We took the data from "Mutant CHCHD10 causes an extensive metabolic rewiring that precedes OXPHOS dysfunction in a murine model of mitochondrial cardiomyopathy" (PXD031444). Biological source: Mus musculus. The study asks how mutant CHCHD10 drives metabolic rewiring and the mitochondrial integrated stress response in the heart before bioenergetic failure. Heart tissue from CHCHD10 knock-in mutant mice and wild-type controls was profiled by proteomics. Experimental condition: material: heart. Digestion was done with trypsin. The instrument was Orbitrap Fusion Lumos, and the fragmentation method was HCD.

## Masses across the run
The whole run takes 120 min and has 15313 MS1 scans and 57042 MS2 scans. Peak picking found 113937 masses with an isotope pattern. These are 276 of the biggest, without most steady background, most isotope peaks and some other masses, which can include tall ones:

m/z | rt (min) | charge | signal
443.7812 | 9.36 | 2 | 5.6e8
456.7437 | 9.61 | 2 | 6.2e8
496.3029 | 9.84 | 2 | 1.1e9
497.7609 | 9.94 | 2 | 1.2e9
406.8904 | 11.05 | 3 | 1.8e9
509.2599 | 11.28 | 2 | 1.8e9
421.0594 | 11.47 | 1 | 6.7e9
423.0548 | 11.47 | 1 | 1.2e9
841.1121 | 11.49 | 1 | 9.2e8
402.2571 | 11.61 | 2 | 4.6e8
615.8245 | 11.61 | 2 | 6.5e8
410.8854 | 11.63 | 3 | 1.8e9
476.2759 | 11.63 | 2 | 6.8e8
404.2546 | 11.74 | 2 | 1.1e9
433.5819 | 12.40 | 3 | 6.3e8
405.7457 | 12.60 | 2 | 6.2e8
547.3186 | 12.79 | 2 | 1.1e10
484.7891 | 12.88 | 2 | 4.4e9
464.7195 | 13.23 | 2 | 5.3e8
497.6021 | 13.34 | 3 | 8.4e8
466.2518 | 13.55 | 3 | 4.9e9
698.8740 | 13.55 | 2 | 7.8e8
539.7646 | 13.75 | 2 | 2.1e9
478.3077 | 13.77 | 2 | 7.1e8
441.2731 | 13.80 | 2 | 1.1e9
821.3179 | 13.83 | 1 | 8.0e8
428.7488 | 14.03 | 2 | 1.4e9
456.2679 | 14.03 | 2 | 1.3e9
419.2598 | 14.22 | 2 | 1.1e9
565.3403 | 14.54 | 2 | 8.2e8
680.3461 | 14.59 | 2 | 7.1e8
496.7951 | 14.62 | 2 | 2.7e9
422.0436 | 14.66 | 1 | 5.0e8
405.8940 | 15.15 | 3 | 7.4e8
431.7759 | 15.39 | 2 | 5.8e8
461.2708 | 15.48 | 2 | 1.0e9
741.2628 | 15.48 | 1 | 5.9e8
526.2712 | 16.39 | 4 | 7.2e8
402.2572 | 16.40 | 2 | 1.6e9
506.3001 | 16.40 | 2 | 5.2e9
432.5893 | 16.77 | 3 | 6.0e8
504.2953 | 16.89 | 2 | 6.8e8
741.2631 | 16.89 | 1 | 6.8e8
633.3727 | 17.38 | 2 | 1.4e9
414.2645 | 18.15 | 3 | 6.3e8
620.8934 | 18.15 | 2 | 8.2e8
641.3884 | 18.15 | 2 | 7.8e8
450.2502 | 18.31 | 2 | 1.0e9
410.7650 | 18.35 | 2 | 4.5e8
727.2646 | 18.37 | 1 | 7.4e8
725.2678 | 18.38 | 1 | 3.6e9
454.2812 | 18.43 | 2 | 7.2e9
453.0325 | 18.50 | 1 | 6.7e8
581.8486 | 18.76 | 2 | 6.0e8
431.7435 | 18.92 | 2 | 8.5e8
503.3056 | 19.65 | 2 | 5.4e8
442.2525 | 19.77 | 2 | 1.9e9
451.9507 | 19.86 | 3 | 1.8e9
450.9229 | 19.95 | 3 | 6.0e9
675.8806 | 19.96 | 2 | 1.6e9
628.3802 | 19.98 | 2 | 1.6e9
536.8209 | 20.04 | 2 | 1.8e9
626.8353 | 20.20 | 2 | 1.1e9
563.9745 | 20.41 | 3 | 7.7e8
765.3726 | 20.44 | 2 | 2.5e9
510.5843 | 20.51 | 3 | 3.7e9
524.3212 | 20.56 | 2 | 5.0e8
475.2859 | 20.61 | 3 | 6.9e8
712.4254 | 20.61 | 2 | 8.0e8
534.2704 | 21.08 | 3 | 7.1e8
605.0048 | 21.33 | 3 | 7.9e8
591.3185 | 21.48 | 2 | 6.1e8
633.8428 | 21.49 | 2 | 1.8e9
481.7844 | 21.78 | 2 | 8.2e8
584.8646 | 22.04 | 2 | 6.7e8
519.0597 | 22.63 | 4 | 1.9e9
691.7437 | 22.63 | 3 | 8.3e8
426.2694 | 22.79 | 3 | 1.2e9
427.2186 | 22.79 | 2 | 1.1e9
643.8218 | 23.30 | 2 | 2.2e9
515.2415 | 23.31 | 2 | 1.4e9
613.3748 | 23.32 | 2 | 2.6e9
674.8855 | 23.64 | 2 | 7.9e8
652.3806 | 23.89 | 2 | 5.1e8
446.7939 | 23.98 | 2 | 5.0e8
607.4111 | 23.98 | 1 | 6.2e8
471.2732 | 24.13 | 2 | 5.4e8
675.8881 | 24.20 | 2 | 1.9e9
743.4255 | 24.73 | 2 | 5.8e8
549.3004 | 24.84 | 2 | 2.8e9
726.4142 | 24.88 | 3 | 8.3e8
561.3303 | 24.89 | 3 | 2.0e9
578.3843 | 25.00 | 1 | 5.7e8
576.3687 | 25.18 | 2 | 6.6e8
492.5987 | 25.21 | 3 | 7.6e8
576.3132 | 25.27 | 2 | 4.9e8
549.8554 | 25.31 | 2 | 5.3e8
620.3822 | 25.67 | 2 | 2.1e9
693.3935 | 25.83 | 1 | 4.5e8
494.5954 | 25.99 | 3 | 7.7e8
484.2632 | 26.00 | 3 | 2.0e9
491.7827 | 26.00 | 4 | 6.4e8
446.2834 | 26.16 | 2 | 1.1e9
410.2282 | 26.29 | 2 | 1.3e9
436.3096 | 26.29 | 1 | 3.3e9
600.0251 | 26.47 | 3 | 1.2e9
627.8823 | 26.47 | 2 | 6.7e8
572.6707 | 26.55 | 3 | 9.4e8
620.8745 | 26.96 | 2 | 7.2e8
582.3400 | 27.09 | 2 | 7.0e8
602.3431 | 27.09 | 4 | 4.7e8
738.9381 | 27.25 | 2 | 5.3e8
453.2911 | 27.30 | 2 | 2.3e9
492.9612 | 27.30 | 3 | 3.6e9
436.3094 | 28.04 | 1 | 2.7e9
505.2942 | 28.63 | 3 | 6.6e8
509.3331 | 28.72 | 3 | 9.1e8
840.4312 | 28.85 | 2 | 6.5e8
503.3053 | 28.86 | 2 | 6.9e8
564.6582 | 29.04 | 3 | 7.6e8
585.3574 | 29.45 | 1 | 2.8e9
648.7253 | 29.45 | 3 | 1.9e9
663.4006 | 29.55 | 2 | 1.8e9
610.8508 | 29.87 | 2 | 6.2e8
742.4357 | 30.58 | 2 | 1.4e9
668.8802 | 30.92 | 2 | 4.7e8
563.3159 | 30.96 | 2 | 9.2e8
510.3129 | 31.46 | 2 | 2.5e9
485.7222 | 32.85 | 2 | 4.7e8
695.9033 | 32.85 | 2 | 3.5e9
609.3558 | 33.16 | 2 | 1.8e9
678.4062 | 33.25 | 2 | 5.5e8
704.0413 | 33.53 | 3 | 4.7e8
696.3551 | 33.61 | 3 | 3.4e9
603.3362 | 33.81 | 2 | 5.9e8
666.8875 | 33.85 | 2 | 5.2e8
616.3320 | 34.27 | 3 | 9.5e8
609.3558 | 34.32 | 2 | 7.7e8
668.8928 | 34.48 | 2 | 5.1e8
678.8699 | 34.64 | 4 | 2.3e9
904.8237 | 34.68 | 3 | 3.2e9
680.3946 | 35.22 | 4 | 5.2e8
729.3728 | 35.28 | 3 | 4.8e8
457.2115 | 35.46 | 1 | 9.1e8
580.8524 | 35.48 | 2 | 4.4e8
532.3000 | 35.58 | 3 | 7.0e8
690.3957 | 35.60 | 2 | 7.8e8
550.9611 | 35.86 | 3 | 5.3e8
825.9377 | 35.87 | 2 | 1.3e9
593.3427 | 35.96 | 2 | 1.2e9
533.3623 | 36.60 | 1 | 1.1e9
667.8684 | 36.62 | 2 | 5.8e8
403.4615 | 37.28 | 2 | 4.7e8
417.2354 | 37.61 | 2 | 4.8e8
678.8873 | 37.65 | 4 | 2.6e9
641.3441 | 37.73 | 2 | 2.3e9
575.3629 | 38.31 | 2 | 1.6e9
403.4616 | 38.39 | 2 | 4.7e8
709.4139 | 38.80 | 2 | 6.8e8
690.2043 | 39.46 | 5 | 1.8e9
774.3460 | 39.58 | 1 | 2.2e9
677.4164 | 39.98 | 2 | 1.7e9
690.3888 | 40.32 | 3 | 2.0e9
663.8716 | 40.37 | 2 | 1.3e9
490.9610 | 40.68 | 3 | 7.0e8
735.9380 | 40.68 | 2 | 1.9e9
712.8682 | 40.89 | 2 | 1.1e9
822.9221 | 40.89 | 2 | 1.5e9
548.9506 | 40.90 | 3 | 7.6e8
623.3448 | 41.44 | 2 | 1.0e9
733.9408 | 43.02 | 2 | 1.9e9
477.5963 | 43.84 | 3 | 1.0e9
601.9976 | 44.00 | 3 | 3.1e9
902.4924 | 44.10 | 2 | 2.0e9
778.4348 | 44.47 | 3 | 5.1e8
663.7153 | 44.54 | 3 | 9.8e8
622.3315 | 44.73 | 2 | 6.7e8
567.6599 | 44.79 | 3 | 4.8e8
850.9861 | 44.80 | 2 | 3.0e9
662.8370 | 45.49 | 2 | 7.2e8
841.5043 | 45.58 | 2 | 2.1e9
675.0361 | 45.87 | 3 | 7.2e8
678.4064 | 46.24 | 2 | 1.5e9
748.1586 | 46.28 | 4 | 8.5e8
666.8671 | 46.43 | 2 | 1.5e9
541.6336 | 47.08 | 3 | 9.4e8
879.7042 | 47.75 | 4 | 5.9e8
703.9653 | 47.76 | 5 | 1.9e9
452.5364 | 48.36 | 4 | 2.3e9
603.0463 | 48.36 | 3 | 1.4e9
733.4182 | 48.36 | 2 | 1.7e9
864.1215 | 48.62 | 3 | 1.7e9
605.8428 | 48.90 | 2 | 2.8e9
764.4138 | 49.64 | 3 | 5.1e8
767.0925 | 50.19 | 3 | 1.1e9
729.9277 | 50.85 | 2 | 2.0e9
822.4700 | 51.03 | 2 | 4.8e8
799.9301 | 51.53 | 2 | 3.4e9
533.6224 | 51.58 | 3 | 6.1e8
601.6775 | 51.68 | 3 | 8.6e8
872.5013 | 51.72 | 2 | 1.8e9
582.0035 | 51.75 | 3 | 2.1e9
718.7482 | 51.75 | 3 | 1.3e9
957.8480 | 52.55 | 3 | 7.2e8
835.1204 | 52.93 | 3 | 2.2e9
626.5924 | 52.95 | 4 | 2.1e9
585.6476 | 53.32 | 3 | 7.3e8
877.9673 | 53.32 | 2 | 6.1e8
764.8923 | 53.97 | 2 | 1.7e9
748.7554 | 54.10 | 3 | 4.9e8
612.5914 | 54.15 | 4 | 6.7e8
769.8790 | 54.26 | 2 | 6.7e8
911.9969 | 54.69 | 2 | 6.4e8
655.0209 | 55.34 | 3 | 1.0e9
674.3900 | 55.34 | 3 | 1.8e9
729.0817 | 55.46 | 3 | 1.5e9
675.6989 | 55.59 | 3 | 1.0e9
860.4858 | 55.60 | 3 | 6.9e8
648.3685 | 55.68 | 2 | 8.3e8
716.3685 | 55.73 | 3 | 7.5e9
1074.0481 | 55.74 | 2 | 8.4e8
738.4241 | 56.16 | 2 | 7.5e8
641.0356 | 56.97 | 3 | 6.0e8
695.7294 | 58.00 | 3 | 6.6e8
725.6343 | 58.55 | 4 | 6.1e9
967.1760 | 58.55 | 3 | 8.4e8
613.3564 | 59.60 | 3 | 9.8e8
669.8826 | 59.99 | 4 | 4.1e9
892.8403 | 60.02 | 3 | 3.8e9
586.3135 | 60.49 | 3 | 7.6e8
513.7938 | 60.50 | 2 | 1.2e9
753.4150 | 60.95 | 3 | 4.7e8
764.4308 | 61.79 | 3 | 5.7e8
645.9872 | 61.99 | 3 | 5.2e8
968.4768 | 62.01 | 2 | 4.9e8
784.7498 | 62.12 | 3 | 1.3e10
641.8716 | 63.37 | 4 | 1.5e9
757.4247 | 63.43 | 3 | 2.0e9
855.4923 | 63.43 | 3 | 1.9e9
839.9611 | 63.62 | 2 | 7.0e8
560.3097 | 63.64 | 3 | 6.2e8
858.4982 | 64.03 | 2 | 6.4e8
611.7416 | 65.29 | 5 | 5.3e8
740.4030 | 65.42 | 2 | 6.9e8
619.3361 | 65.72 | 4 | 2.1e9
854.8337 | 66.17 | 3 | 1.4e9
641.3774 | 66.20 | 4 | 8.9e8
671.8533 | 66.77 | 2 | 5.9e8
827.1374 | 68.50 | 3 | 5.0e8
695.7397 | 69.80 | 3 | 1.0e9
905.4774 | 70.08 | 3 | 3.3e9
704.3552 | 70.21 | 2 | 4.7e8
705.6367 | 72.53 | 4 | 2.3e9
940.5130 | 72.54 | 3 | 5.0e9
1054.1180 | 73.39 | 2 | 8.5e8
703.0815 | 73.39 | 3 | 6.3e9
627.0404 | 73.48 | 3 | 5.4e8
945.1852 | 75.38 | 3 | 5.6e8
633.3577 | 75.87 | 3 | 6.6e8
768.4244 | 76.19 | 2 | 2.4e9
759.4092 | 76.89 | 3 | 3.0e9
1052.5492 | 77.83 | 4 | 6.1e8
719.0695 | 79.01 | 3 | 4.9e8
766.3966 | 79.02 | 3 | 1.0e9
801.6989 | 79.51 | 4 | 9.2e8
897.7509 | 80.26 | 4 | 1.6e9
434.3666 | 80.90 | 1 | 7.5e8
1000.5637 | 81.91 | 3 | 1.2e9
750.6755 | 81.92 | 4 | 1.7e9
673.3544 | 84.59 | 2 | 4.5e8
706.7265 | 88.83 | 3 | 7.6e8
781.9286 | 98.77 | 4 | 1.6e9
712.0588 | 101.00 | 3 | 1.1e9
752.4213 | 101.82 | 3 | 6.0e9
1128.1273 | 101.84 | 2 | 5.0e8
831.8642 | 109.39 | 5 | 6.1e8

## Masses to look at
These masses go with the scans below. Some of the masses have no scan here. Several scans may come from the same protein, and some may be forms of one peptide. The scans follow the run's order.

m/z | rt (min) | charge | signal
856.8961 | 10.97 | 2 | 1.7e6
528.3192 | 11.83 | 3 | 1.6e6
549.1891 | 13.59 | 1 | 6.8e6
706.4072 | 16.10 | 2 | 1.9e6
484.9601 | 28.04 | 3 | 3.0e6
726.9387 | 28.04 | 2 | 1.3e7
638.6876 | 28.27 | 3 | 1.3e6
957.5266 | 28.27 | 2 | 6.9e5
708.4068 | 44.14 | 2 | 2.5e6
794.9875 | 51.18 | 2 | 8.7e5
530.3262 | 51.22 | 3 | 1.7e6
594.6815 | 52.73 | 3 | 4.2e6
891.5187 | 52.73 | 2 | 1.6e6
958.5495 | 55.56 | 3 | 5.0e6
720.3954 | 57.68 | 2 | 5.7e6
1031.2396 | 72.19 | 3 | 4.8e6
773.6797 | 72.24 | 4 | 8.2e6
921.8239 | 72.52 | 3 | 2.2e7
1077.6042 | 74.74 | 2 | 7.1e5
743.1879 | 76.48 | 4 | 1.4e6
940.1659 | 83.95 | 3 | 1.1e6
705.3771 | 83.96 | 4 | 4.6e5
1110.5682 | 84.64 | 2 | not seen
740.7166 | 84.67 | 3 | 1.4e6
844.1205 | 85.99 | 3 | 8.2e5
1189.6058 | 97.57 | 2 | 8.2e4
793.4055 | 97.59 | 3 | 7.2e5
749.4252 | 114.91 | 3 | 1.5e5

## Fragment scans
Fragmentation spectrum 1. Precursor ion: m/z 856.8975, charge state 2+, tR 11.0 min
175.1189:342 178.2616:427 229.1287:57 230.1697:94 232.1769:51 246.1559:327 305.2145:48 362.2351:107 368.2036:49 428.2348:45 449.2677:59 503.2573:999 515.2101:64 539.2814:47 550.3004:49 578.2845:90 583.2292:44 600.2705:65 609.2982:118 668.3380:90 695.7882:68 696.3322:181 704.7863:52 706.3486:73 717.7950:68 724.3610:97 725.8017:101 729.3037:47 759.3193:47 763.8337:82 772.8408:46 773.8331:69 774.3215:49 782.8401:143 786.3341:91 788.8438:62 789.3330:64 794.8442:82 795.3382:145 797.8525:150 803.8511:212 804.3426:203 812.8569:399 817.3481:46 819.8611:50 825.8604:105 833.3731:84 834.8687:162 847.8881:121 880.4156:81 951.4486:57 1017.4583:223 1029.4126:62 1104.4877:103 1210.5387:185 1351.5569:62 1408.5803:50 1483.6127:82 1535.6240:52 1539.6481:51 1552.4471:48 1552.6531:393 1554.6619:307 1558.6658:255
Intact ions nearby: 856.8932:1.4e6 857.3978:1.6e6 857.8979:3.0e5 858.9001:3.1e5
Candidate: (+304.21)-GSC(+57.02)SPSASGDAGEAR
Estimated confidence: 99%
Peaks accounted for: y5+ = 503.2573 | y1+ = 175.1189 | y2+ = 246.1559 | y11+ = 1017.4583 | b10+ = 1210.5387 | b4+ = 696.3322 | precursor-H2O++ = 847.8881 | b3+ = 609.2982 | b1+ = 362.2351 | y12+ = 1104.4877 | a4+ = 668.3380 | y9+ = 833.3731 | b6+ = 880.4156 | y6-H2O+ = 600.2705 | int(PSASGD) = 515.2101 | y14+ = 1351.5569 | b2+ = 449.2677 | b7+ = 951.4486 | y2-NH3+ = 229.1287 | whole tag = 305.2145

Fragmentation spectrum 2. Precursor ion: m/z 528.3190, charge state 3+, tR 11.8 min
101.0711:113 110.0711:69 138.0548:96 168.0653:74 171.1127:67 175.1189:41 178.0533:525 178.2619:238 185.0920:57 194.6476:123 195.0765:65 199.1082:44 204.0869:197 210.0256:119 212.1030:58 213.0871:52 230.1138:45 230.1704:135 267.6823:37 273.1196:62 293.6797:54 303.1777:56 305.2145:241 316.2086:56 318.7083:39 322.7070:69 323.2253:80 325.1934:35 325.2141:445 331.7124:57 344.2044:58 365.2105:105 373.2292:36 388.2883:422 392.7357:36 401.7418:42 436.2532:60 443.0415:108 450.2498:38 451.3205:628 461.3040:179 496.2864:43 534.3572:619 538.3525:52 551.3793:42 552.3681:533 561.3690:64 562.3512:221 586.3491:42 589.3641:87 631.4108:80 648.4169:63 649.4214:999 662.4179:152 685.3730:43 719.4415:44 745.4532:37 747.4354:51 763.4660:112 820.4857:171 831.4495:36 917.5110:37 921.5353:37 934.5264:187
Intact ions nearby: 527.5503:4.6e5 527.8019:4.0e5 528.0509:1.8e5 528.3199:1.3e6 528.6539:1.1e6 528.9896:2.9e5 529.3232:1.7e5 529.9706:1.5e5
Candidate: TK(+304.21)QTGNPTK(+304.21)
Estimated confidence: 99%
Peaks accounted for: y3+ = 649.4214 | y1+ = 451.3205 | b2+ = 534.3572 | y2+ = 552.3681 | y3++ = 325.2141 | whole tag = 305.2145 | b6+ = 934.5264 | b5+ = 820.4857 | b3+ = 662.4179 | imm. Q = 101.0711 | b4+ = 763.4660 | y3-H2O+ = 631.4108 | b3-H2O++ = 322.7070 | int(PT-CO) = 171.1127 | int(K(+304.21)Q) = 561.3690 | int(TGN) = 273.1196 | int(NP) = 212.1030 | b3++ = 331.7124 | y3-H2O++ = 316.2086 | int(QT) = 230.1138 | int(K(+304.21)QTG) = 719.4415 | int(PT) = 199.1082 | b5-H2O++ = 401.7418 | b6-NH3+ = 917.5110 | b2++ = 267.6823 | y6+ = 921.5353 | b4-H2O+ = 745.4532 | b4-H2O++ = 373.2292

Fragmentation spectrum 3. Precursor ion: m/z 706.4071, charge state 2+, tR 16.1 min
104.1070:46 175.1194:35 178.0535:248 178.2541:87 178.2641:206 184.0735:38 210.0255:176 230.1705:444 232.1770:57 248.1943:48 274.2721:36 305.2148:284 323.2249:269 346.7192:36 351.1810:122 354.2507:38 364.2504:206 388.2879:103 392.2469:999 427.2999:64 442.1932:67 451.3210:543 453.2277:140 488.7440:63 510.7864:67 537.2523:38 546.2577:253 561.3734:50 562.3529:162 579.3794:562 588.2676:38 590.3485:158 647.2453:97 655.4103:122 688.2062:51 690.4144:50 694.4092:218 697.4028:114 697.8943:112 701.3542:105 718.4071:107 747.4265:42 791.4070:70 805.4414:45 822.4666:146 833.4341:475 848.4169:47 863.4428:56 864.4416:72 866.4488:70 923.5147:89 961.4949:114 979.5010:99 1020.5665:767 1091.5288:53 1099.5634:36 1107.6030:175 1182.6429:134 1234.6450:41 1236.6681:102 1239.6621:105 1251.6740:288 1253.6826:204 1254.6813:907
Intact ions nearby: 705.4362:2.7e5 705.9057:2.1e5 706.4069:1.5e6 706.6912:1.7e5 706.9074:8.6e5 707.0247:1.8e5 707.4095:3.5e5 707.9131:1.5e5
Candidate: (+304.21)-SPTQDQK(+304.21)
Estimated confidence: 99%
Peaks accounted for: b1+ = 392.2469 | y6+ = 1020.5665 | y2+ = 579.3794 | y1+ = 451.3210 | b5+ = 833.4341 | whole tag = 305.2148 | y3+ = 694.4092 | a1+ = 364.2504 | a3+ = 562.3529 | b3+ = 590.3485 | y4+ = 822.4666 | precursor-H2O++ = 697.4028 | b6+ = 961.4949 | precursor-NH3++ = 697.8943 | b4+ = 718.4071 | y5+ = 923.5147 | y6++ = 510.7864 | int(PTQD) = 442.1932 | a4+ = 690.4144 | y2-H2O+ = 561.3734 | y4-NH3+ = 805.4414

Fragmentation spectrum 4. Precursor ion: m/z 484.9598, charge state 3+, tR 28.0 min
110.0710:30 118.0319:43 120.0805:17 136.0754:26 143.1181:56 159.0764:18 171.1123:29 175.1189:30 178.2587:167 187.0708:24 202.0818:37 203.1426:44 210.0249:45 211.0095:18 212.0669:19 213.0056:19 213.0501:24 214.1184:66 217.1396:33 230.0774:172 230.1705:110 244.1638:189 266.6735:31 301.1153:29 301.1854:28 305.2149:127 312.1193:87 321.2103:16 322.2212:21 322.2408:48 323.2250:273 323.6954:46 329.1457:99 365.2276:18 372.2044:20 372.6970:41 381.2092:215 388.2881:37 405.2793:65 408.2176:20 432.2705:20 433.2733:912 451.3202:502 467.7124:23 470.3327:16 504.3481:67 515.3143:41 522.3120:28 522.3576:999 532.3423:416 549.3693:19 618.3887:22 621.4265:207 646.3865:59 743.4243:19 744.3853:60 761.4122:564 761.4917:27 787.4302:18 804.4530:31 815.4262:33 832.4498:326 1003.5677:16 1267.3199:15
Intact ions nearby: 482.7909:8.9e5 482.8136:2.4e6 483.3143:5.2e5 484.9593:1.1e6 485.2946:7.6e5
Candidate: (+304.21)-QVNDAVAK(+304.21)
Estimated confidence: 99%
Peaks accounted for: y2+ = 522.3576 | b1+ = 433.2733 | b4+ = 761.4122 | y1+ = 451.3202 | b2+ = 532.3423 | b5+ = 832.4498 | y3+ = 621.4265 | int(ND) = 230.0774 | whole tag = 305.2149 | int(VND) = 329.1457 | a2+ = 504.3481 | int(VN) = 214.1184 | a1+ = 405.2793 | b4-NH3+ = 744.3853 | b3+ = 646.3865 | int(AV-CO) = 143.1181 | b2-NH3+ = 515.3143 | int(ND-CO) = 202.0818 | b5-NH3+ = 815.4262 | a5+ = 804.4530 | int(AV) = 171.1123 | int(NDA) = 301.1153 | int(DA) = 187.0708 | a3+ = 618.3887 | int(DA-CO) = 159.0764 | y7-NH3+ = 1003.5677

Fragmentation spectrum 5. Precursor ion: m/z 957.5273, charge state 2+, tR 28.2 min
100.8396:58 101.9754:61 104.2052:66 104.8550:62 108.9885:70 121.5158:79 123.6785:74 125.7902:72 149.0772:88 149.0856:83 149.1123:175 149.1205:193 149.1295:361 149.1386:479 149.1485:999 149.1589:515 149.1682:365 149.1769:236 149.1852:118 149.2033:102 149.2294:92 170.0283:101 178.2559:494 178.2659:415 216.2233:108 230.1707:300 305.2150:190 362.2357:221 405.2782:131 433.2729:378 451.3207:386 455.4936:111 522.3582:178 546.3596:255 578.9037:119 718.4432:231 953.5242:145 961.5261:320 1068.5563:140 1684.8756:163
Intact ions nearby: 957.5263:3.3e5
Candidate: (+304.21)-GALTAQDESSQAK(+304.21)
Estimated confidence: 99%
Peaks accounted for: y1+ = 451.3207 | b2+ = 433.2729 | b7+ = 961.5261 | b3+ = 546.3596 | b5+ = 718.4432 | b1+ = 362.2357 | whole tag = 305.2150 | y2+ = 522.3582 | y6+ = 953.5242 | y7+ = 1068.5563 | a2+ = 405.2782

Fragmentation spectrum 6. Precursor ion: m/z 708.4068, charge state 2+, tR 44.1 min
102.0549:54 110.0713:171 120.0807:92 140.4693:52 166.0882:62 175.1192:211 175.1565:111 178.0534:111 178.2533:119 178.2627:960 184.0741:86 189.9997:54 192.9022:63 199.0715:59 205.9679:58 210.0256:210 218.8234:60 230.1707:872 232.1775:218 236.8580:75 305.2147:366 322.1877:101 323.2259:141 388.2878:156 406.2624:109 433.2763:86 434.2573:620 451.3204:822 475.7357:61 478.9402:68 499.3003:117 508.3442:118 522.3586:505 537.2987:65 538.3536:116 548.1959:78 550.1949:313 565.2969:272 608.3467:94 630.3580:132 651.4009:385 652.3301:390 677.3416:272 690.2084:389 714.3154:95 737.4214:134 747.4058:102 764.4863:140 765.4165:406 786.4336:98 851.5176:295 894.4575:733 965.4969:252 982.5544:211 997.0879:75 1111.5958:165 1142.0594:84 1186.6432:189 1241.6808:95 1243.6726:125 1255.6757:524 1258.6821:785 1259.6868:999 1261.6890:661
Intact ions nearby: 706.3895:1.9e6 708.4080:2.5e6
Candidate: (+304.21)-EMSLEAK(+304.21)
Estimated confidence: 99%
Peaks accounted for: y1+ = 451.3204 | b5+ = 894.4575 | b1+ = 434.2573 | y2+ = 522.3586 | b4+ = 765.4165 | b3+ = 652.3301 | y3+ = 651.4009 | whole tag = 305.2147 | y5+ = 851.5176 | b2+ = 565.2969 | b6+ = 965.4969 | y6+ = 982.5544 | y4+ = 764.4863 | a4+ = 737.4214 | a1+ = 406.2624 | b4-H2O+ = 747.4058 | a2+ = 537.2987 | imm. E = 102.0549

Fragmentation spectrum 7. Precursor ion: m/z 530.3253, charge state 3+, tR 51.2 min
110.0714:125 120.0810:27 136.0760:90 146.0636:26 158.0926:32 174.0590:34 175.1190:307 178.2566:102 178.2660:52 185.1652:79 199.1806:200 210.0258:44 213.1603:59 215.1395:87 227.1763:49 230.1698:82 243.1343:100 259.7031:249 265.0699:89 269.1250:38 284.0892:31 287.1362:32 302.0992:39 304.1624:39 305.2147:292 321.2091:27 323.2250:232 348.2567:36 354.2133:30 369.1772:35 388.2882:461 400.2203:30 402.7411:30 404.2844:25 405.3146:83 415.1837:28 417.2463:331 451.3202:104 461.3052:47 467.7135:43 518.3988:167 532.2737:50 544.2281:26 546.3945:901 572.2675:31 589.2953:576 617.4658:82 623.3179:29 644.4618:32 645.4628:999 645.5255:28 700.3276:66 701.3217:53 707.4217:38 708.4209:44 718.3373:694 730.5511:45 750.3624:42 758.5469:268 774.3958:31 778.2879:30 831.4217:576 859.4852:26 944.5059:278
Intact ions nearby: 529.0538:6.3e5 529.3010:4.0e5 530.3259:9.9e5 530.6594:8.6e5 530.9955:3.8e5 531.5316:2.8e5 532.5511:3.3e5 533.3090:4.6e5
Candidate: K(+304.21)LVIIEGDLER
Estimated confidence: 95%
Peaks accounted for: b3+ = 645.4628 | b2+ = 546.3945 | y6+ = 718.3373 | y5+ = 589.2953 | y7+ = 831.4217 | y3+ = 417.2463 | y1+ = 175.1190 | whole tag = 305.2147 | y8+ = 944.5059 | b4+ = 758.5469 | int(II-CO) = 199.1806 | a2+ = 518.3988 | int(IE) = 243.1343 | int(IE-CO) = 215.1395 | a1+ = 405.3146 | a3+ = 617.4658 | int(LV-CO) = 185.1652 | y6-H2O+ = 700.3276 | int(LV) = 213.1603 | y4+ = 532.2737 | int(II) = 227.1763 | a4+ = 730.5511 | y2+ = 304.1624 | int(EGD) = 302.0992 | y1-NH3+ = 158.0926 | y2-NH3+ = 287.1362 | y5-NH3+ = 572.2675 | int(EGD-H2O) = 284.0892 | y3-NH3+ = 400.2203 | int(IEGD) = 415.1837

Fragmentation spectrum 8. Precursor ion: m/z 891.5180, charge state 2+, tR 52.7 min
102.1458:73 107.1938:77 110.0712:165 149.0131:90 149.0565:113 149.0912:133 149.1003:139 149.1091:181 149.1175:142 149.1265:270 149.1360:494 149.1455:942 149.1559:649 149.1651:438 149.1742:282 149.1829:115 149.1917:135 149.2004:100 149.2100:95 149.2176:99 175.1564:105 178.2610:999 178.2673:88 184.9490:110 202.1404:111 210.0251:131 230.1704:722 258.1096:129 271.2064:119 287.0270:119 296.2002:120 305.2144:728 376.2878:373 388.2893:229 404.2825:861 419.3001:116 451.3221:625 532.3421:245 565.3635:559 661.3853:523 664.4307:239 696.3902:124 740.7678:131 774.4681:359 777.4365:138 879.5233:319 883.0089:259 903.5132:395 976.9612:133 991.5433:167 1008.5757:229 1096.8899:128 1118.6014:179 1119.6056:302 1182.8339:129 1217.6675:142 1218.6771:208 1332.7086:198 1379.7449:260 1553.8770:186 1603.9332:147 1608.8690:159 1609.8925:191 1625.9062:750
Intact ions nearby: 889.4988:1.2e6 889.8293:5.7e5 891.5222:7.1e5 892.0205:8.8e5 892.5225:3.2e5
Candidate: (+304.21)-VQELESQVNK(+304.21)
Estimated confidence: 99%
Peaks accounted for: b1+ = 404.2825 | whole tag = 305.2144 | y1+ = 451.3221 | y2+ = 565.3635 | b3+ = 661.3853 | b5+ = 903.5132 | a1+ = 376.2878 | b4+ = 774.4681 | y5+ = 879.5233 | precursor-NH3++ = 883.0089 | b2+ = 532.3421 | y3+ = 664.4307 | b8+ iso1 = 1218.6771 | b7+ = 1118.6014 | y6-NH3+ = 991.5433 | b8+ = 1217.6675

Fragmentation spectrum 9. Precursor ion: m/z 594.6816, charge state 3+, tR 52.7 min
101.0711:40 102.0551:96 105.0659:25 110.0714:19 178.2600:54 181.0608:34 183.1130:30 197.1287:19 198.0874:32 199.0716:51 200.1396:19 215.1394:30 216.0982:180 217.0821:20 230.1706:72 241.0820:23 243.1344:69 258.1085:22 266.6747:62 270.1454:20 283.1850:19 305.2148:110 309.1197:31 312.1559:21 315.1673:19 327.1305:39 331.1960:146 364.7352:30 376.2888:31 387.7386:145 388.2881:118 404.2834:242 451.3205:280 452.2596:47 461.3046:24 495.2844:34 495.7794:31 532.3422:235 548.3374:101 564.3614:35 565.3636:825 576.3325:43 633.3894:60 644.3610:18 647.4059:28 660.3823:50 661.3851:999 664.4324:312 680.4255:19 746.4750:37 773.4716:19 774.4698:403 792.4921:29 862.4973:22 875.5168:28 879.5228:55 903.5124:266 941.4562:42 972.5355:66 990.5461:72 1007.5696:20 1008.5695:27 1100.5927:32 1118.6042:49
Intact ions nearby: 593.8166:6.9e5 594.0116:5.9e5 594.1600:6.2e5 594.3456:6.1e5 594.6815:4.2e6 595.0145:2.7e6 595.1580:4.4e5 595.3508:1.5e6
The same neutral mass as scan 8, at another charge and at about the same time. The peaks in common include that scan's b3+, b4+, b5+, b7+, y1+, y2+, y3+ and y5+.
Candidate: (+304.21)-VQELESQVNK(+304.21)
Estimated confidence: 99%
Peaks accounted for: b3+ = 661.3851 | y2+ = 565.3636 | b4+ = 774.4698 | y3+ = 664.4324 | y1+ = 451.3205 | b5+ = 903.5124 | b1+ = 404.2834 | b2+ = 532.3422 | int(SQ) = 216.0982 | whole tag = 305.2148 | y2-NH3+ = 548.3374 | imm. E = 102.0551 | b6+ = 990.5461 | int(EL) = 243.1344 | b6-H2O+ = 972.5355 | a3+ = 633.3894 | y5+ = 879.5228 | int(ES-H2O) = 199.0716 | b7+ = 1118.6042 | imm. Q = 101.0711 | a4+ = 746.4750 | b7-H2O+ = 1100.5927 | int(SQ-H2O) = 198.0874 | y6-H2O++ = 495.7794 | a1+ = 376.2888 | int(EL-CO) = 215.1394 | y4+ = 792.4921 | a5+ = 875.5168 | y3-NH3+ = 647.4059 | y6+ = 1008.5695 | y5-NH3+ = 862.4973 | int(QE) = 258.1085 | int(ES) = 217.0821 | int(SQV) = 315.1673 | y2++ = 283.1850 | b3-NH3+ = 644.3610

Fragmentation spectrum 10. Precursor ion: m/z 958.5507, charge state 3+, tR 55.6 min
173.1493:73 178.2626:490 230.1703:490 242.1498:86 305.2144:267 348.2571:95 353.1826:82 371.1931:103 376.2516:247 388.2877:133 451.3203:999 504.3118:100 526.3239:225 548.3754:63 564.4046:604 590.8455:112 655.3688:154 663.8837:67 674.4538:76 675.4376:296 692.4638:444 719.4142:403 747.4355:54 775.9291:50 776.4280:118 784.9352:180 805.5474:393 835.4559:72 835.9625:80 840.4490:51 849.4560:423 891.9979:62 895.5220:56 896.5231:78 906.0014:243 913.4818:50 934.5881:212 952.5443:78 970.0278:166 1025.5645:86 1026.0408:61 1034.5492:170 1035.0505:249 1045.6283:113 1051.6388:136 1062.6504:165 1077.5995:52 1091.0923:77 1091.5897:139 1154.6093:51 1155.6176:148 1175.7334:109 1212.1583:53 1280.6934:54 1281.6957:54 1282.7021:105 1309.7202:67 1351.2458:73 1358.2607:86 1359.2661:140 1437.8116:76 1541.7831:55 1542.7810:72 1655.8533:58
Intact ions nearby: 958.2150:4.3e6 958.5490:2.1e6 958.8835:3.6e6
Candidate: ALK(+304.21)DEEK(+304.21)M(+15.99)ELQEIQLK(+304.21)
Estimated confidence: 90%
Peaks accounted for: y1+ = 451.3203 | y2+ = 564.4046 | y3+ = 692.4638 | y4+ = 805.5474 | y3-NH3+ = 675.4376 | whole tag = 305.2144 | b12++ = 1035.0505 | y5+ = 934.5881 | y6+ = 1062.6504 | b14++ = 1155.6176 | b13++ = 1091.5897 | y6-NH3+ = 1045.6283 | y7+ = 1175.7334 | int(ELQ) = 371.1931 | int(LQ) = 242.1498 | int(ELQ-H2O) = 353.1826 | precursor-H2O+++ = 952.5443 | y3-H2O+ = 674.4538

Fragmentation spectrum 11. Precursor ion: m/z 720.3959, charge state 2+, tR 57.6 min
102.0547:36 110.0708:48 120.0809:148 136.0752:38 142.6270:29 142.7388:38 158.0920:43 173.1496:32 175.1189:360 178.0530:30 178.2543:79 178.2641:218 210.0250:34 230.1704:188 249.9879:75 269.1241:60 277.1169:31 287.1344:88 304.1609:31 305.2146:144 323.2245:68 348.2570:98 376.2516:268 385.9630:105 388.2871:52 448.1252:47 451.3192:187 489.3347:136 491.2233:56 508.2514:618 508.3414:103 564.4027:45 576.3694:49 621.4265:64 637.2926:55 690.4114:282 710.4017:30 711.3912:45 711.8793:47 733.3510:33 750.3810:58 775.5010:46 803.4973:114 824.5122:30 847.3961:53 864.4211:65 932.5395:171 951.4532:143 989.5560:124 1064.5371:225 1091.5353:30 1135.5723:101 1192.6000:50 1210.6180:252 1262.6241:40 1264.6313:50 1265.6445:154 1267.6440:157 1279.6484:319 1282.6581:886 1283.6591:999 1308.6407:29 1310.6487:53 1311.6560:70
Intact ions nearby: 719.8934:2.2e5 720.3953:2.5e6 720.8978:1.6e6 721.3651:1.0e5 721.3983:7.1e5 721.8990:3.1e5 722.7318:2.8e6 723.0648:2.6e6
Candidate: (+304.21)-ALSNIEGFER
Estimated confidence: 99%
Peaks accounted for: y4+ = 508.2514 | y1+ = 175.1189 | b4+ = 690.4114 | b1+ = 376.2516 | y9+ = 1064.5371 | b6+ = 932.5395 | imm. F = 120.0809 | whole tag = 305.2146 | y8+ = 951.4532 | b2+ = 489.3347 | b7+ = 989.5560 | b5+ = 803.4973 | a1+ = 348.2570 | y2-NH3+ = 287.1344 | y7+ = 864.4211 | y6+ = 750.3810 | y4-NH3+ = 491.2233 | y5+ = 637.2926 | y7-NH3+ = 847.3961 | b3+ = 576.3694 | precursor-NH3++ = 711.8793 | a5+ = 775.5010 | precursor-H2O++ = 711.3912 | y1-NH3+ = 158.0920 | imm. E = 102.0547 | y6-NH3+ = 733.3510 | y2+ = 304.1609 | int(FE) = 277.1169

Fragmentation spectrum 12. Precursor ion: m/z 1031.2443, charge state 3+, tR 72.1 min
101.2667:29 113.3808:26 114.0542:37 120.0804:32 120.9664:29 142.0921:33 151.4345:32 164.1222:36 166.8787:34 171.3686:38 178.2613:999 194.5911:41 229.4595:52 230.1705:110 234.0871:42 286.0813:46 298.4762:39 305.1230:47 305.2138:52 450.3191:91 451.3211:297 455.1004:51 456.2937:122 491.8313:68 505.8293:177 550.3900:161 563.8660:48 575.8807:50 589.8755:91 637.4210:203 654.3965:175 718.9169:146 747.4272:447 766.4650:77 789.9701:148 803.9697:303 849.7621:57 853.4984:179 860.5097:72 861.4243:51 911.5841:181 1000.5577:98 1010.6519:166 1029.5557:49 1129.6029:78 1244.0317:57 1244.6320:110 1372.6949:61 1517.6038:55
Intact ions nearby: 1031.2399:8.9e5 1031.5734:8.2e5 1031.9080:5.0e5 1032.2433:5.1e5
Candidate: (+304.21)-K(+304.21)SSVPAEEGLIQDEFSESVK(+304.21)
Estimated confidence: 99%
Peaks accounted for: b9++ = 747.4272 | b10++ = 803.9697 | y1+ = 451.3211 | y3+ = 637.4210 | b3+ = 911.5841 | y5+ = 853.4984 | b4++ = 505.8293 | b7++ = 654.3965 | b4+ = 1010.6519 | y2+ = 550.3900 | b8++ = 718.9169 | b3++ = 456.2937 | y8+ = 1244.6320 | y6+ = 1000.5577 | b6++ = 589.8755 | y7+ = 1129.6029 | y4+ = 766.4650 | b11++ = 860.5097 | y9+ = 1372.6949 | whole tag = 305.2138 | imm. F = 120.0804

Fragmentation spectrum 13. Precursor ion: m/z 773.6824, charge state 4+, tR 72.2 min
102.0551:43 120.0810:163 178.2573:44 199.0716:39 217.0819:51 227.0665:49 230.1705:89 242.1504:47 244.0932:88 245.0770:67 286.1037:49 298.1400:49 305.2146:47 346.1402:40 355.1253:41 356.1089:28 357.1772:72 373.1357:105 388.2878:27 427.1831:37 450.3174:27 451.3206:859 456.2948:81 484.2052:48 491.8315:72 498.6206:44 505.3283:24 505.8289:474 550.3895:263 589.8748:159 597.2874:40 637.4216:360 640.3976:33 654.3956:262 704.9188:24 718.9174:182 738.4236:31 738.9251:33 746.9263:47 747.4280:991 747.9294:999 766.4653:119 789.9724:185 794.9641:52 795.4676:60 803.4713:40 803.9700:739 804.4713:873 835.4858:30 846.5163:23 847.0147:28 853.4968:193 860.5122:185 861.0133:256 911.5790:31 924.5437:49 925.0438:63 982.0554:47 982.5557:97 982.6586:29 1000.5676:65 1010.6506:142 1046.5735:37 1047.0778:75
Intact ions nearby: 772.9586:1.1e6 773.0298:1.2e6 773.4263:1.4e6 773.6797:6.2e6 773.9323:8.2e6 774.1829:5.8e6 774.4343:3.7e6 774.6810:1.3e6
Same neutral mass as scan 12, in a different charge state and at about the same time. Shared peaks include that scan's b10++, b11++, y1+, y2+, y3+, y4+, y5+ and y6+.
Candidate: (+304.21)-K(+304.21)SSVPAEEGLIQDEFSESVK(+304.21)
Estimated confidence: 99%
Peaks accounted for: b9++ iso1 = 747.9294 | b9++ = 747.4280 | b10++ iso1 = 804.4713 | y1+ = 451.3206 | b10++ = 803.9700 | b4++ = 505.8289 | y3+ = 637.4216 | y2+ = 550.3895 | b7++ = 654.3956 | b11++ iso1 = 861.0133 | y5+ = 853.4968 | b11++ = 860.5122 | b8++ = 718.9174 | imm. F = 120.0810 | b6++ = 589.8748 | b4+ = 1010.6506 | y4+ = 766.4653 | int(QDE) = 373.1357 | y6-H2O+ = 982.5557 | int(QD) = 244.0932 | b3++ = 456.2948 | b14++ iso1 = 1047.0778 | int(IQD) = 357.1772 | int(DE) = 245.0770 | y6+ = 1000.5676 | b12++ iso1 = 925.0438 | b10-H2O++ iso1 = 795.4676 | b10-H2O++ = 794.9641 | int(SE) = 217.0819 | b12++ = 924.5437 | int(DE-H2O) = 227.0665 | int(PAE) = 298.1400 | int(PAEEG) = 484.2052 | int(IQ) = 242.1504 | b13++ = 982.0554 | whole tag = 305.2146 | imm. E = 102.0551 | int(QDE-H2O) = 355.1253 | int(PAEEGL) = 597.2874 | int(SE-H2O) = 199.0716 | b14++ = 1046.5735 | int(PAEE) = 427.1831 | b9-H2O++ iso1 = 738.9251 | b9-H2O++ = 738.4236 | b3+ = 911.5790 | y5-H2O+ = 835.4858 | a4+ = 982.6586

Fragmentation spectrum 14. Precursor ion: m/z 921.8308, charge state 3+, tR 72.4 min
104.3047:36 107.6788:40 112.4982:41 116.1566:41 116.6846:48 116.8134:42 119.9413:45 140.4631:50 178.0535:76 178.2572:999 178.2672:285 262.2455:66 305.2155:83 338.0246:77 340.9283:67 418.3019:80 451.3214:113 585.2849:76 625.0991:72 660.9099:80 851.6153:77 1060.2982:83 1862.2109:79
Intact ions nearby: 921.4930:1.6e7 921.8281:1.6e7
Candidate: no reliable match

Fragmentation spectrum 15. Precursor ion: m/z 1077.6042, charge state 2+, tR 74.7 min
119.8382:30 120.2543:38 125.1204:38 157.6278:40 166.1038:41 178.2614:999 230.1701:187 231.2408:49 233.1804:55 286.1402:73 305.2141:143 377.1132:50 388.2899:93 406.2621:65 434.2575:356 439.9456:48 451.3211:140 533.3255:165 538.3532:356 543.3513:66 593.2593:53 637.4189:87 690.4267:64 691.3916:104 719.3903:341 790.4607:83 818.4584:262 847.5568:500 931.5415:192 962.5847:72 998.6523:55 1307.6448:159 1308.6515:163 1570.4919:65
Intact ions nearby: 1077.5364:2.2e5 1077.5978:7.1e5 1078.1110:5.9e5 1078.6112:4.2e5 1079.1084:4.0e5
Candidate: (+304.21)-EVGEVLC(+57.02)TDPLVSK(+304.21)
Estimated confidence: 99%
Peaks accounted for: y5+ = 847.5568 | b1+ = 434.2575 | y2+ = 538.3532 | b4+ = 719.3903 | b5+ = 818.4584 | b6+ = 931.5415 | b2+ = 533.3255 | b9+ iso1 = 1308.6515 | b9+ = 1307.6448 | whole tag = 305.2141 | y1+ = 451.3211 | a4+ = 691.3916 | y3+ = 637.4189 | a5+ = 790.4607 | int(VGE) = 286.1402 | y6+ = 962.5847 | a1+ = 406.2621 | int(C(+57.02)TD) = 377.1132

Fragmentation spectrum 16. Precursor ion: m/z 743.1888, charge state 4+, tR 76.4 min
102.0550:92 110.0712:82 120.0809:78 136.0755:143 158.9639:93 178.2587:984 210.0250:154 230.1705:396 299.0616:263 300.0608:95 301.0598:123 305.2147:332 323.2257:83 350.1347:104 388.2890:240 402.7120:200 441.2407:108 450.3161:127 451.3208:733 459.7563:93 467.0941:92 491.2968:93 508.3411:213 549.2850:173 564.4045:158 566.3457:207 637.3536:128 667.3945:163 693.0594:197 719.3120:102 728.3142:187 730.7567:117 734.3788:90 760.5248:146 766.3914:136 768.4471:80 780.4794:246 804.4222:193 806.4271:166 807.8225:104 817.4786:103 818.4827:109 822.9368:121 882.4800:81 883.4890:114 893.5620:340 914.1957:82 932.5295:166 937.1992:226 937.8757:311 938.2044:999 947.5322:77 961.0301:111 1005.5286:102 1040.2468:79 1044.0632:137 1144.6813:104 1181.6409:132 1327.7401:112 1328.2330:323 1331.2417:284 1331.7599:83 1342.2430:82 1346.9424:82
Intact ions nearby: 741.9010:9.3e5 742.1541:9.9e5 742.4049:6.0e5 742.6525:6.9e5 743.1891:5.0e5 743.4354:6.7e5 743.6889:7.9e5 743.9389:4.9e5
Candidate: (+304.21)-EDK(+304.21)YEEEIK(+304.21)ILTDK(+304.21)
Estimated confidence: 99%
Peaks accounted for: y1+ = 451.3208 | y5+ = 893.5620 | whole tag = 305.2147 | y4+ = 780.4794 | y2+ = 566.3457 | b9+++ = 693.0594 | b2+ = 549.2850 | y3+ = 667.3945 | int(K(+304.21)ILT) = 760.5248 | imm. Y = 136.0755 | b7++ = 766.3914 | b5++ = 637.3536 | b8++ = 822.9368 | b10+++ = 730.7567 | y12+++ = 807.8225 | b3++ = 491.2968 | imm. E = 102.0550 | b11+++ = 768.4471

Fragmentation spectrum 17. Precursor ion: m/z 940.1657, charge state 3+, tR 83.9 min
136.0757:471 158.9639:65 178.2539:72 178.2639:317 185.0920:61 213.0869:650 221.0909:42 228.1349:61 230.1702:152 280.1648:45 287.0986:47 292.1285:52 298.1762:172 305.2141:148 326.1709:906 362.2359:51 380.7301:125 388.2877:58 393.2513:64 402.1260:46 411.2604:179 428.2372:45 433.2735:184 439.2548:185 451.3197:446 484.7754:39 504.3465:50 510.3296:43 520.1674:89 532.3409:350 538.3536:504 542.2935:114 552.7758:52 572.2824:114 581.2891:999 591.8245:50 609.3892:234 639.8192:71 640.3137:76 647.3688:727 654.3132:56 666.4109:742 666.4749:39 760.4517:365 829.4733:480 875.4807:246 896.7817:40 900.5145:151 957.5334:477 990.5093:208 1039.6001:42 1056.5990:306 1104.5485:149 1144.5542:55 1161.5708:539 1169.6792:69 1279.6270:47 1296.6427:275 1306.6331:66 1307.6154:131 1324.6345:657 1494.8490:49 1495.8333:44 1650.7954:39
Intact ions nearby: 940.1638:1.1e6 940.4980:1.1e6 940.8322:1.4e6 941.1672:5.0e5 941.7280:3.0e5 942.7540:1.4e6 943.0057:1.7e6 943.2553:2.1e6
Candidate: (+304.21)-GAVDIDDNGYPDLIVGAYGASK(+304.21)
Estimated confidence: 99%
Peaks accounted for: int(PDL) = 326.1709 | y4+ = 666.4109 | b4+ = 647.3688 | b10+ = 1324.6345 | int(PD) = 213.0869 | b9+ = 1161.5708 | y2+ = 538.3536 | y5+ = 829.4733 | y7+ = 957.5334 | imm. Y = 136.0757 | y1+ = 451.3197 | b5+ = 760.4517 | b3+ = 532.3409 | y8+ = 1056.5990 | a10+ = 1296.6427 | b6+ = 875.4807 | y3+ = 609.3892 | b7+ = 990.5093 | int(PDLI) = 439.2548 | b2+ = 433.2735 | y6+ = 900.5145 | b8+ = 1104.5485 | whole tag = 305.2141 | b10-NH3+ = 1307.6154 | y9+ = 1169.6792 | b10-H2O+ = 1306.6331 | int(VGA) = 228.1349 | int(PD-CO) = 185.0920 | b9-NH3+ = 1144.5542 | int(GAY) = 292.1285 | b1+ = 362.2359 | a3+ = 504.3465 | y12+ = 1494.8490 | int(DNG) = 287.0986 | int(DDNG) = 402.1260 | int(GY) = 221.0909

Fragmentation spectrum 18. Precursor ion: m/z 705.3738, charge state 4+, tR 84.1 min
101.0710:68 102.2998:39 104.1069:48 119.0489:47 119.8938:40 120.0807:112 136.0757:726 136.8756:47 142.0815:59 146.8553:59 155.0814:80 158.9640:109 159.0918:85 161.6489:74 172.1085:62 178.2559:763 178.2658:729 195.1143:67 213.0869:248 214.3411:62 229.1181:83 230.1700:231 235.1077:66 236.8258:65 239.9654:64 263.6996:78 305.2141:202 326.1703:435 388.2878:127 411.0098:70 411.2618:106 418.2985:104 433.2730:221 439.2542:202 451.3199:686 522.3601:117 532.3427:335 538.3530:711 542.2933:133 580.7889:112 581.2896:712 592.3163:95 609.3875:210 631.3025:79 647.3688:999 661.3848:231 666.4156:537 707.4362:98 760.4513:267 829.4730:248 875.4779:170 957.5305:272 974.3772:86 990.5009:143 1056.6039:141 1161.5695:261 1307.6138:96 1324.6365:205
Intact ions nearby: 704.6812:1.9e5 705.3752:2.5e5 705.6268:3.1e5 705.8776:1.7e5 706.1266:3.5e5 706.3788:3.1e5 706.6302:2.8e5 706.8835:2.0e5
The same neutral mass as scan 17, at another charge and at about the same time. Recurring here: scan 17's b10+, y1+, y2+, y3+, y4+, y5+, y7+ and y8+.
Candidate: (+304.21)-GAVDIDDNGYPDLIVGAYGASK(+304.21)
Estimated confidence: 99%
Peaks accounted for: b4+ = 647.3688 | imm. Y = 136.0757 | y2+ = 538.3530 | y1+ = 451.3199 | y4+ = 666.4156 | int(PDL) = 326.1703 | b3+ = 532.3427 | y7+ = 957.5305 | b5+ = 760.4513 | b9+ = 1161.5695 | int(PD) = 213.0869 | y5+ = 829.4730 | b2+ = 433.2730 | y3+ = 609.3875 | b10+ = 1324.6365 | whole tag = 305.2141 | int(PDLI) = 439.2542 | b6+ = 875.4779 | b7+ = 990.5009 | y8+ = 1056.6039 | b10-NH3+ = 1307.6138 | int(DI) = 229.1181 | int(AY) = 235.1077

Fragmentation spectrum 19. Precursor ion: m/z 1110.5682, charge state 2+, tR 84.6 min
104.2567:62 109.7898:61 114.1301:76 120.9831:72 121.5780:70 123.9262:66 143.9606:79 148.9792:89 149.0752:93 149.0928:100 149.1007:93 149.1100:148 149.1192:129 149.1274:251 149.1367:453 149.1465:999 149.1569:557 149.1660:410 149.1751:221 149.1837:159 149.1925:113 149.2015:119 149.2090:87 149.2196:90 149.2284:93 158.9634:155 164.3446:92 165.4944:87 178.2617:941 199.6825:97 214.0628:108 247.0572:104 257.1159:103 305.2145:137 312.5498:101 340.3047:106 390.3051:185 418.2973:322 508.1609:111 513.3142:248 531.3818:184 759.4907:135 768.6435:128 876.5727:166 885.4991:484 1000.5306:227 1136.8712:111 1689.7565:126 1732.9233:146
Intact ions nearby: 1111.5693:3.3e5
Candidate: (+304.21)-IILDC(+57.02)GEDDLC(+57.02)VPQLR
Estimated confidence: 90%
Peaks accounted for: y7+ = 885.4991 | b1+ = 418.2973 | y4+ = 513.3142 | y8+ = 1000.5306 | a1+ = 390.3051 | b2+ = 531.3818 | whole tag = 305.2145 | b4+ = 759.4907 | y14+ = 1689.7565

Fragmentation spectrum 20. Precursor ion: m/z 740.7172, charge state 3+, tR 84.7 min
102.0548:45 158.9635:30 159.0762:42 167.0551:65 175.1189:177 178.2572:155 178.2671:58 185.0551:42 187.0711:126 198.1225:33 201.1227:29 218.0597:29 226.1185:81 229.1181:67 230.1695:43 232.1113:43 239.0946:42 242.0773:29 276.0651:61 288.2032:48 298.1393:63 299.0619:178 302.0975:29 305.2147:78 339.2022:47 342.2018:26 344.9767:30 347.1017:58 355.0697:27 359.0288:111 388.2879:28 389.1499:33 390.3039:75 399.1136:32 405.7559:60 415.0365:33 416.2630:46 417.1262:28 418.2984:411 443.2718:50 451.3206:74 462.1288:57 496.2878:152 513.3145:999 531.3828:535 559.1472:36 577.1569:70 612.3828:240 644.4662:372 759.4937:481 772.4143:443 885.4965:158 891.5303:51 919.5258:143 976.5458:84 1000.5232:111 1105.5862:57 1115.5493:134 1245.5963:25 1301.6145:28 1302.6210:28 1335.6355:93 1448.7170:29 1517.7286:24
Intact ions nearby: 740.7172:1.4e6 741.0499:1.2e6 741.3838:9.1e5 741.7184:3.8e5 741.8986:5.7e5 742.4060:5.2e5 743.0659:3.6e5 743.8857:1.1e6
The same neutral mass as scan 19, in a different charge state and at about the same time. Recurring here: scan 19's b1+, b2+, b4+, y4+, y7+ and y8+.
Candidate: (+304.21)-IILDC(+57.02)GEDDLC(+57.02)VPQLR
Estimated confidence: 99%
Peaks accounted for: y4+ = 513.3145 | b2+ = 531.3828 | b4+ = 759.4937 | y6+ = 772.4143 | b1+ = 418.2984 | b3+ = 644.4662 | y5+ = 612.3828 | y1+ = 175.1189 | y7+ = 885.4965 | y4-NH3+ = 496.2878 | b5+ = 919.5258 | y9+ = 1115.5493 | int(GE) = 187.0711 | y8+ = 1000.5232 | b9+ = 1335.6355 | b6+ = 976.5458 | int(PQ) = 226.1185 | whole tag = 305.2147 | a1+ = 390.3039 | int(LD) = 229.1181 | int(DC(+57.02)) = 276.0651 | int(C(+57.02)GE) = 347.1017 | int(DC(+57.02)GE) = 462.1288 | b7+ = 1105.5862 | a5+ = 891.5303 | y2+ = 288.2032 | int(PQL) = 339.2022 | y3+ = 416.2630 | imm. E = 102.0548 | int(GE-CO) = 159.0762 | int(LDC(+57.02)) = 389.1499 | int(PQ-CO) = 198.1225 | int(LD-CO) = 201.1227 | b10+ = 1448.7170 | int(C(+57.02)G) = 218.0597 | int(GED) = 302.0975 | y11+ iso1 = 1302.6210 | y11+ = 1301.6145 | int(GEDD) = 417.1262 | int(ILD) = 342.2018

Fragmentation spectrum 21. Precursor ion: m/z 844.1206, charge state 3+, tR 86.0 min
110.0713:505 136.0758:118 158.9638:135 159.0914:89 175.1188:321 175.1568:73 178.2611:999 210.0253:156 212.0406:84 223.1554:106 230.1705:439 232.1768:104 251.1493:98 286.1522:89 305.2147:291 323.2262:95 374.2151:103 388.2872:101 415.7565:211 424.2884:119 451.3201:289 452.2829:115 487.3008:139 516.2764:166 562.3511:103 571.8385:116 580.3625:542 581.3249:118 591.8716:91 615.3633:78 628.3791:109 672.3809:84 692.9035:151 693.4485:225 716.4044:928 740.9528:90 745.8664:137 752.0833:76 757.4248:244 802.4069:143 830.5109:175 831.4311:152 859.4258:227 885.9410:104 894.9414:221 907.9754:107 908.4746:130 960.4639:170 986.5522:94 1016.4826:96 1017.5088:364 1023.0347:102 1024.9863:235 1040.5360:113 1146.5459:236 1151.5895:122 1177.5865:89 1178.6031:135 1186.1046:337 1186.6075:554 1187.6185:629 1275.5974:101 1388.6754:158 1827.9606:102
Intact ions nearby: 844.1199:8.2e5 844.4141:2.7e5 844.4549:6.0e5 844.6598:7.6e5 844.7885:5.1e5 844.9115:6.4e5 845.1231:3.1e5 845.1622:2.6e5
Candidate: (+304.21)-FEK(+304.21)ELEEWDTQLAQR
Estimated confidence: 99%
Peaks accounted for: y6+ = 716.4044 | y8+ = 1017.5088 | y1+ = 175.1188 | whole tag = 305.2147 | b7++ = 757.4248 | y9+ = 1146.5459 | y11+ = 1388.6754 | y7+ = 831.4311 | b6++ = 692.9035 | y4+ = 487.3008 | b9++ iso1 = 908.4746 | a1+ = 424.2884 | b2+ = 581.3249 | b4++ = 571.8385 | b1+ = 452.2829 | b5++ = 628.3791 | b9++ = 907.9754 | y3+ = 374.2151 | y10+ = 1275.5974 | y2-NH3+ = 286.1522 | imm. W = 159.0914 | y5+ = 615.3633

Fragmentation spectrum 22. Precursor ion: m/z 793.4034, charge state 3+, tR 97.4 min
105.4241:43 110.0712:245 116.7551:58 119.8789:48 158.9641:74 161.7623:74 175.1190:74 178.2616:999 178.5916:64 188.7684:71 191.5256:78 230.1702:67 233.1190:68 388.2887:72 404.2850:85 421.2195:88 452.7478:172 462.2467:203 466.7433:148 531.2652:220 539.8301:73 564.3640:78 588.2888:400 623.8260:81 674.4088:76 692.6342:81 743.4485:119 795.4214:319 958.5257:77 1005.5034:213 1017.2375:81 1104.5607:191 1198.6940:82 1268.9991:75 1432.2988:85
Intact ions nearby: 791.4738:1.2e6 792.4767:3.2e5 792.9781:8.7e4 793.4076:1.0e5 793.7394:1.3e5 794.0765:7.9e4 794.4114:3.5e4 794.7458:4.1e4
Candidate: (+304.21)-VFEDHENVVEVLSDWTR
Estimated confidence: 99%
Peaks accounted for: b7++ = 588.2888 | b4+ = 795.4214 | imm. H = 110.0712 | b6++ = 531.2652 | y8+ = 1005.5034 | y3+ = 462.2467 | y9+ = 1104.5607 | b5++ = 466.7433 | b1+ = 404.2850 | y1+ = 175.1190

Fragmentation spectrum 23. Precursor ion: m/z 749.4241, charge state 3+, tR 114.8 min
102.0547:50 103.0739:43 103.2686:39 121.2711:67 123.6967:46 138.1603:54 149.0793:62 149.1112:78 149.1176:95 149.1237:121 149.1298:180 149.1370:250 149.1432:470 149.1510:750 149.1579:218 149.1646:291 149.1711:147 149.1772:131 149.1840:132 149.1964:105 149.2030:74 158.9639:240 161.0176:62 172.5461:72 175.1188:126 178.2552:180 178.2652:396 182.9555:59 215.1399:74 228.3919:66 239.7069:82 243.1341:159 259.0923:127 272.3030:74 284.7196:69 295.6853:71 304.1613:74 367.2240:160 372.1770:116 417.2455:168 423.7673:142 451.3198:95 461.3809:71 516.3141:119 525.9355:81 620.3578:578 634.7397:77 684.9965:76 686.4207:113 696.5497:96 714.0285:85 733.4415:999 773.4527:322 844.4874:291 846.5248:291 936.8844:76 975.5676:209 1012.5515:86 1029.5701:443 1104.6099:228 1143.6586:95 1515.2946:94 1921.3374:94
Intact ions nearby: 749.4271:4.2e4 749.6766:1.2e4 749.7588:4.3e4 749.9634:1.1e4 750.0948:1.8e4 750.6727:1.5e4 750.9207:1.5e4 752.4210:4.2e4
Candidate: (+304.21)-DTVLLEELGQASGLVLER
Estimated confidence: 99%
Peaks accounted for: b4+ = 733.4415 | b3+ = 620.3578 | y10+ = 1029.5701 | y7+ = 773.4527 | b5+ = 846.5248 | y8+ = 844.4874 | b7+ = 1104.6099 | b6+ = 975.5676 | y3+ = 417.2455 | y1+ = 175.1188 | y4+ = 516.3141 | int(LEE) = 372.1770 | y6+ = 686.4207 | y10-NH3+ = 1012.5515 | y2+ = 304.1613 | imm. E = 102.0547

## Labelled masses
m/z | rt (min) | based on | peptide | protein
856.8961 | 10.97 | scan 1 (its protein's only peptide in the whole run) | (+304.21)-GSC(+57.02)SPSASGDAGEAR | Mars2 (rests on one peptide)
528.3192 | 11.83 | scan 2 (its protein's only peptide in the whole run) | TK(+304.21)QTGNPTK(+304.21) | Pcyox1 (rests on one peptide)
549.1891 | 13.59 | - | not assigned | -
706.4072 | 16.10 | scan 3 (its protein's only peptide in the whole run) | (+304.21)-SPTQDQK(+304.21) | Adgrf5 (rests on one peptide)
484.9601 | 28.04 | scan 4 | (+304.21)-QVNDAVAK(+304.21) | Aldh5a1
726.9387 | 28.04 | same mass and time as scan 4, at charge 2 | (+304.21)-QVNDAVAK(+304.21) | Aldh5a1
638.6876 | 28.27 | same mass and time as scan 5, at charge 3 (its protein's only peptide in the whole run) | (+304.21)-GALTAQDESSQAK(+304.21) | Akap8l (rests on one peptide)
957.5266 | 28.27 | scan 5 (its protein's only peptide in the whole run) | (+304.21)-GALTAQDESSQAK(+304.21) | Akap8l (rests on one peptide)
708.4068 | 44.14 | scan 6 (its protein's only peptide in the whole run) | (+304.21)-EMSLEAK(+304.21) | Znf512 (rests on one peptide)
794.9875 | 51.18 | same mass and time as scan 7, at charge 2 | K(+304.21)LVIIEGDLER | Tpm3
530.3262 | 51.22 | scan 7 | K(+304.21)LVIIEGDLER | Tpm3
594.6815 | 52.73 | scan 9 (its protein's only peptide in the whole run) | (+304.21)-VQELESQVNK(+304.21) | Fgl2 (rests on one peptide)
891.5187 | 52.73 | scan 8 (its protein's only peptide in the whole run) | (+304.21)-VQELESQVNK(+304.21) | Fgl2 (rests on one peptide)
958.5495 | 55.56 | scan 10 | ALK(+304.21)DEEK(+304.21)M(+15.99)ELQEIQLK(+304.21) | Tpm3
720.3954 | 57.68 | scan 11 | (+304.21)-ALSNIEGFER | Itga2b
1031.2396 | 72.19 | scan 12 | (+304.21)-K(+304.21)SSVPAEEGLIQDEFSESVK(+304.21) | Lnpep
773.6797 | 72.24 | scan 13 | (+304.21)-K(+304.21)SSVPAEEGLIQDEFSESVK(+304.21) | Lnpep
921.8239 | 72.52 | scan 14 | not assigned | -
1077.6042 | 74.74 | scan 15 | (+304.21)-EVGEVLC(+57.02)TDPLVSK(+304.21) | Aldh5a1
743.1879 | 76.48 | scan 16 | (+304.21)-EDK(+304.21)YEEEIK(+304.21)ILTDK(+304.21) | Tpm3
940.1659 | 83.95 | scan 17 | (+304.21)-GAVDIDDNGYPDLIVGAYGASK(+304.21) | Itga2b
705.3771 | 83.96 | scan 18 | (+304.21)-GAVDIDDNGYPDLIVGAYGASK(+304.21) | Itga2b
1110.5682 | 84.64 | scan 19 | (+304.21)-IILDC(+57.02)GEDDLC(+57.02)VPQLR | Itga2b
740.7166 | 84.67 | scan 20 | (+304.21)-IILDC(+57.02)GEDDLC(+57.02)VPQLR | Itga2b
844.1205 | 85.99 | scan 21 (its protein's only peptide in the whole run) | (+304.21)-FEK(+304.21)ELEEWDTQLAQR | Usp25 (rests on one peptide)
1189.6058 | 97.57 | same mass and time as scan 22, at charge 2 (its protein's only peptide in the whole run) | (+304.21)-VFEDHENVVEVLSDWTR | Apbb1ip (rests on one peptide)
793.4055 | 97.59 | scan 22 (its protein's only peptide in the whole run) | (+304.21)-VFEDHENVVEVLSDWTR | Apbb1ip (rests on one peptide)
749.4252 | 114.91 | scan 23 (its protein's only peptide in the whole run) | (+304.21)-DTVLLEELGQASGLVLER | Mettl26 (rests on one peptide)

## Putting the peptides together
- Scans 4 and 15: 2 peptides of Succinate-semialdehyde dehydrogenase, mitochondrial (Aldh5a1, Q8BWF0). These scans cover residues 254-267 and 383-390 of its 523 residues.
- Scans 7, 10 and 16: 3 peptides of Tropomyosin alpha-3 chain (Tpm3, P21107). These scans cover residues 135-150, 169-179 and 219-232 of its 285 residues.
- Scans 11, 17, 18, 19 and 20: 3 peptides of Integrin alpha-IIb (Itga2b, Q9QUM0). These scans cover residues 453-474, 628-643 and 692-701 of its 1033 residues.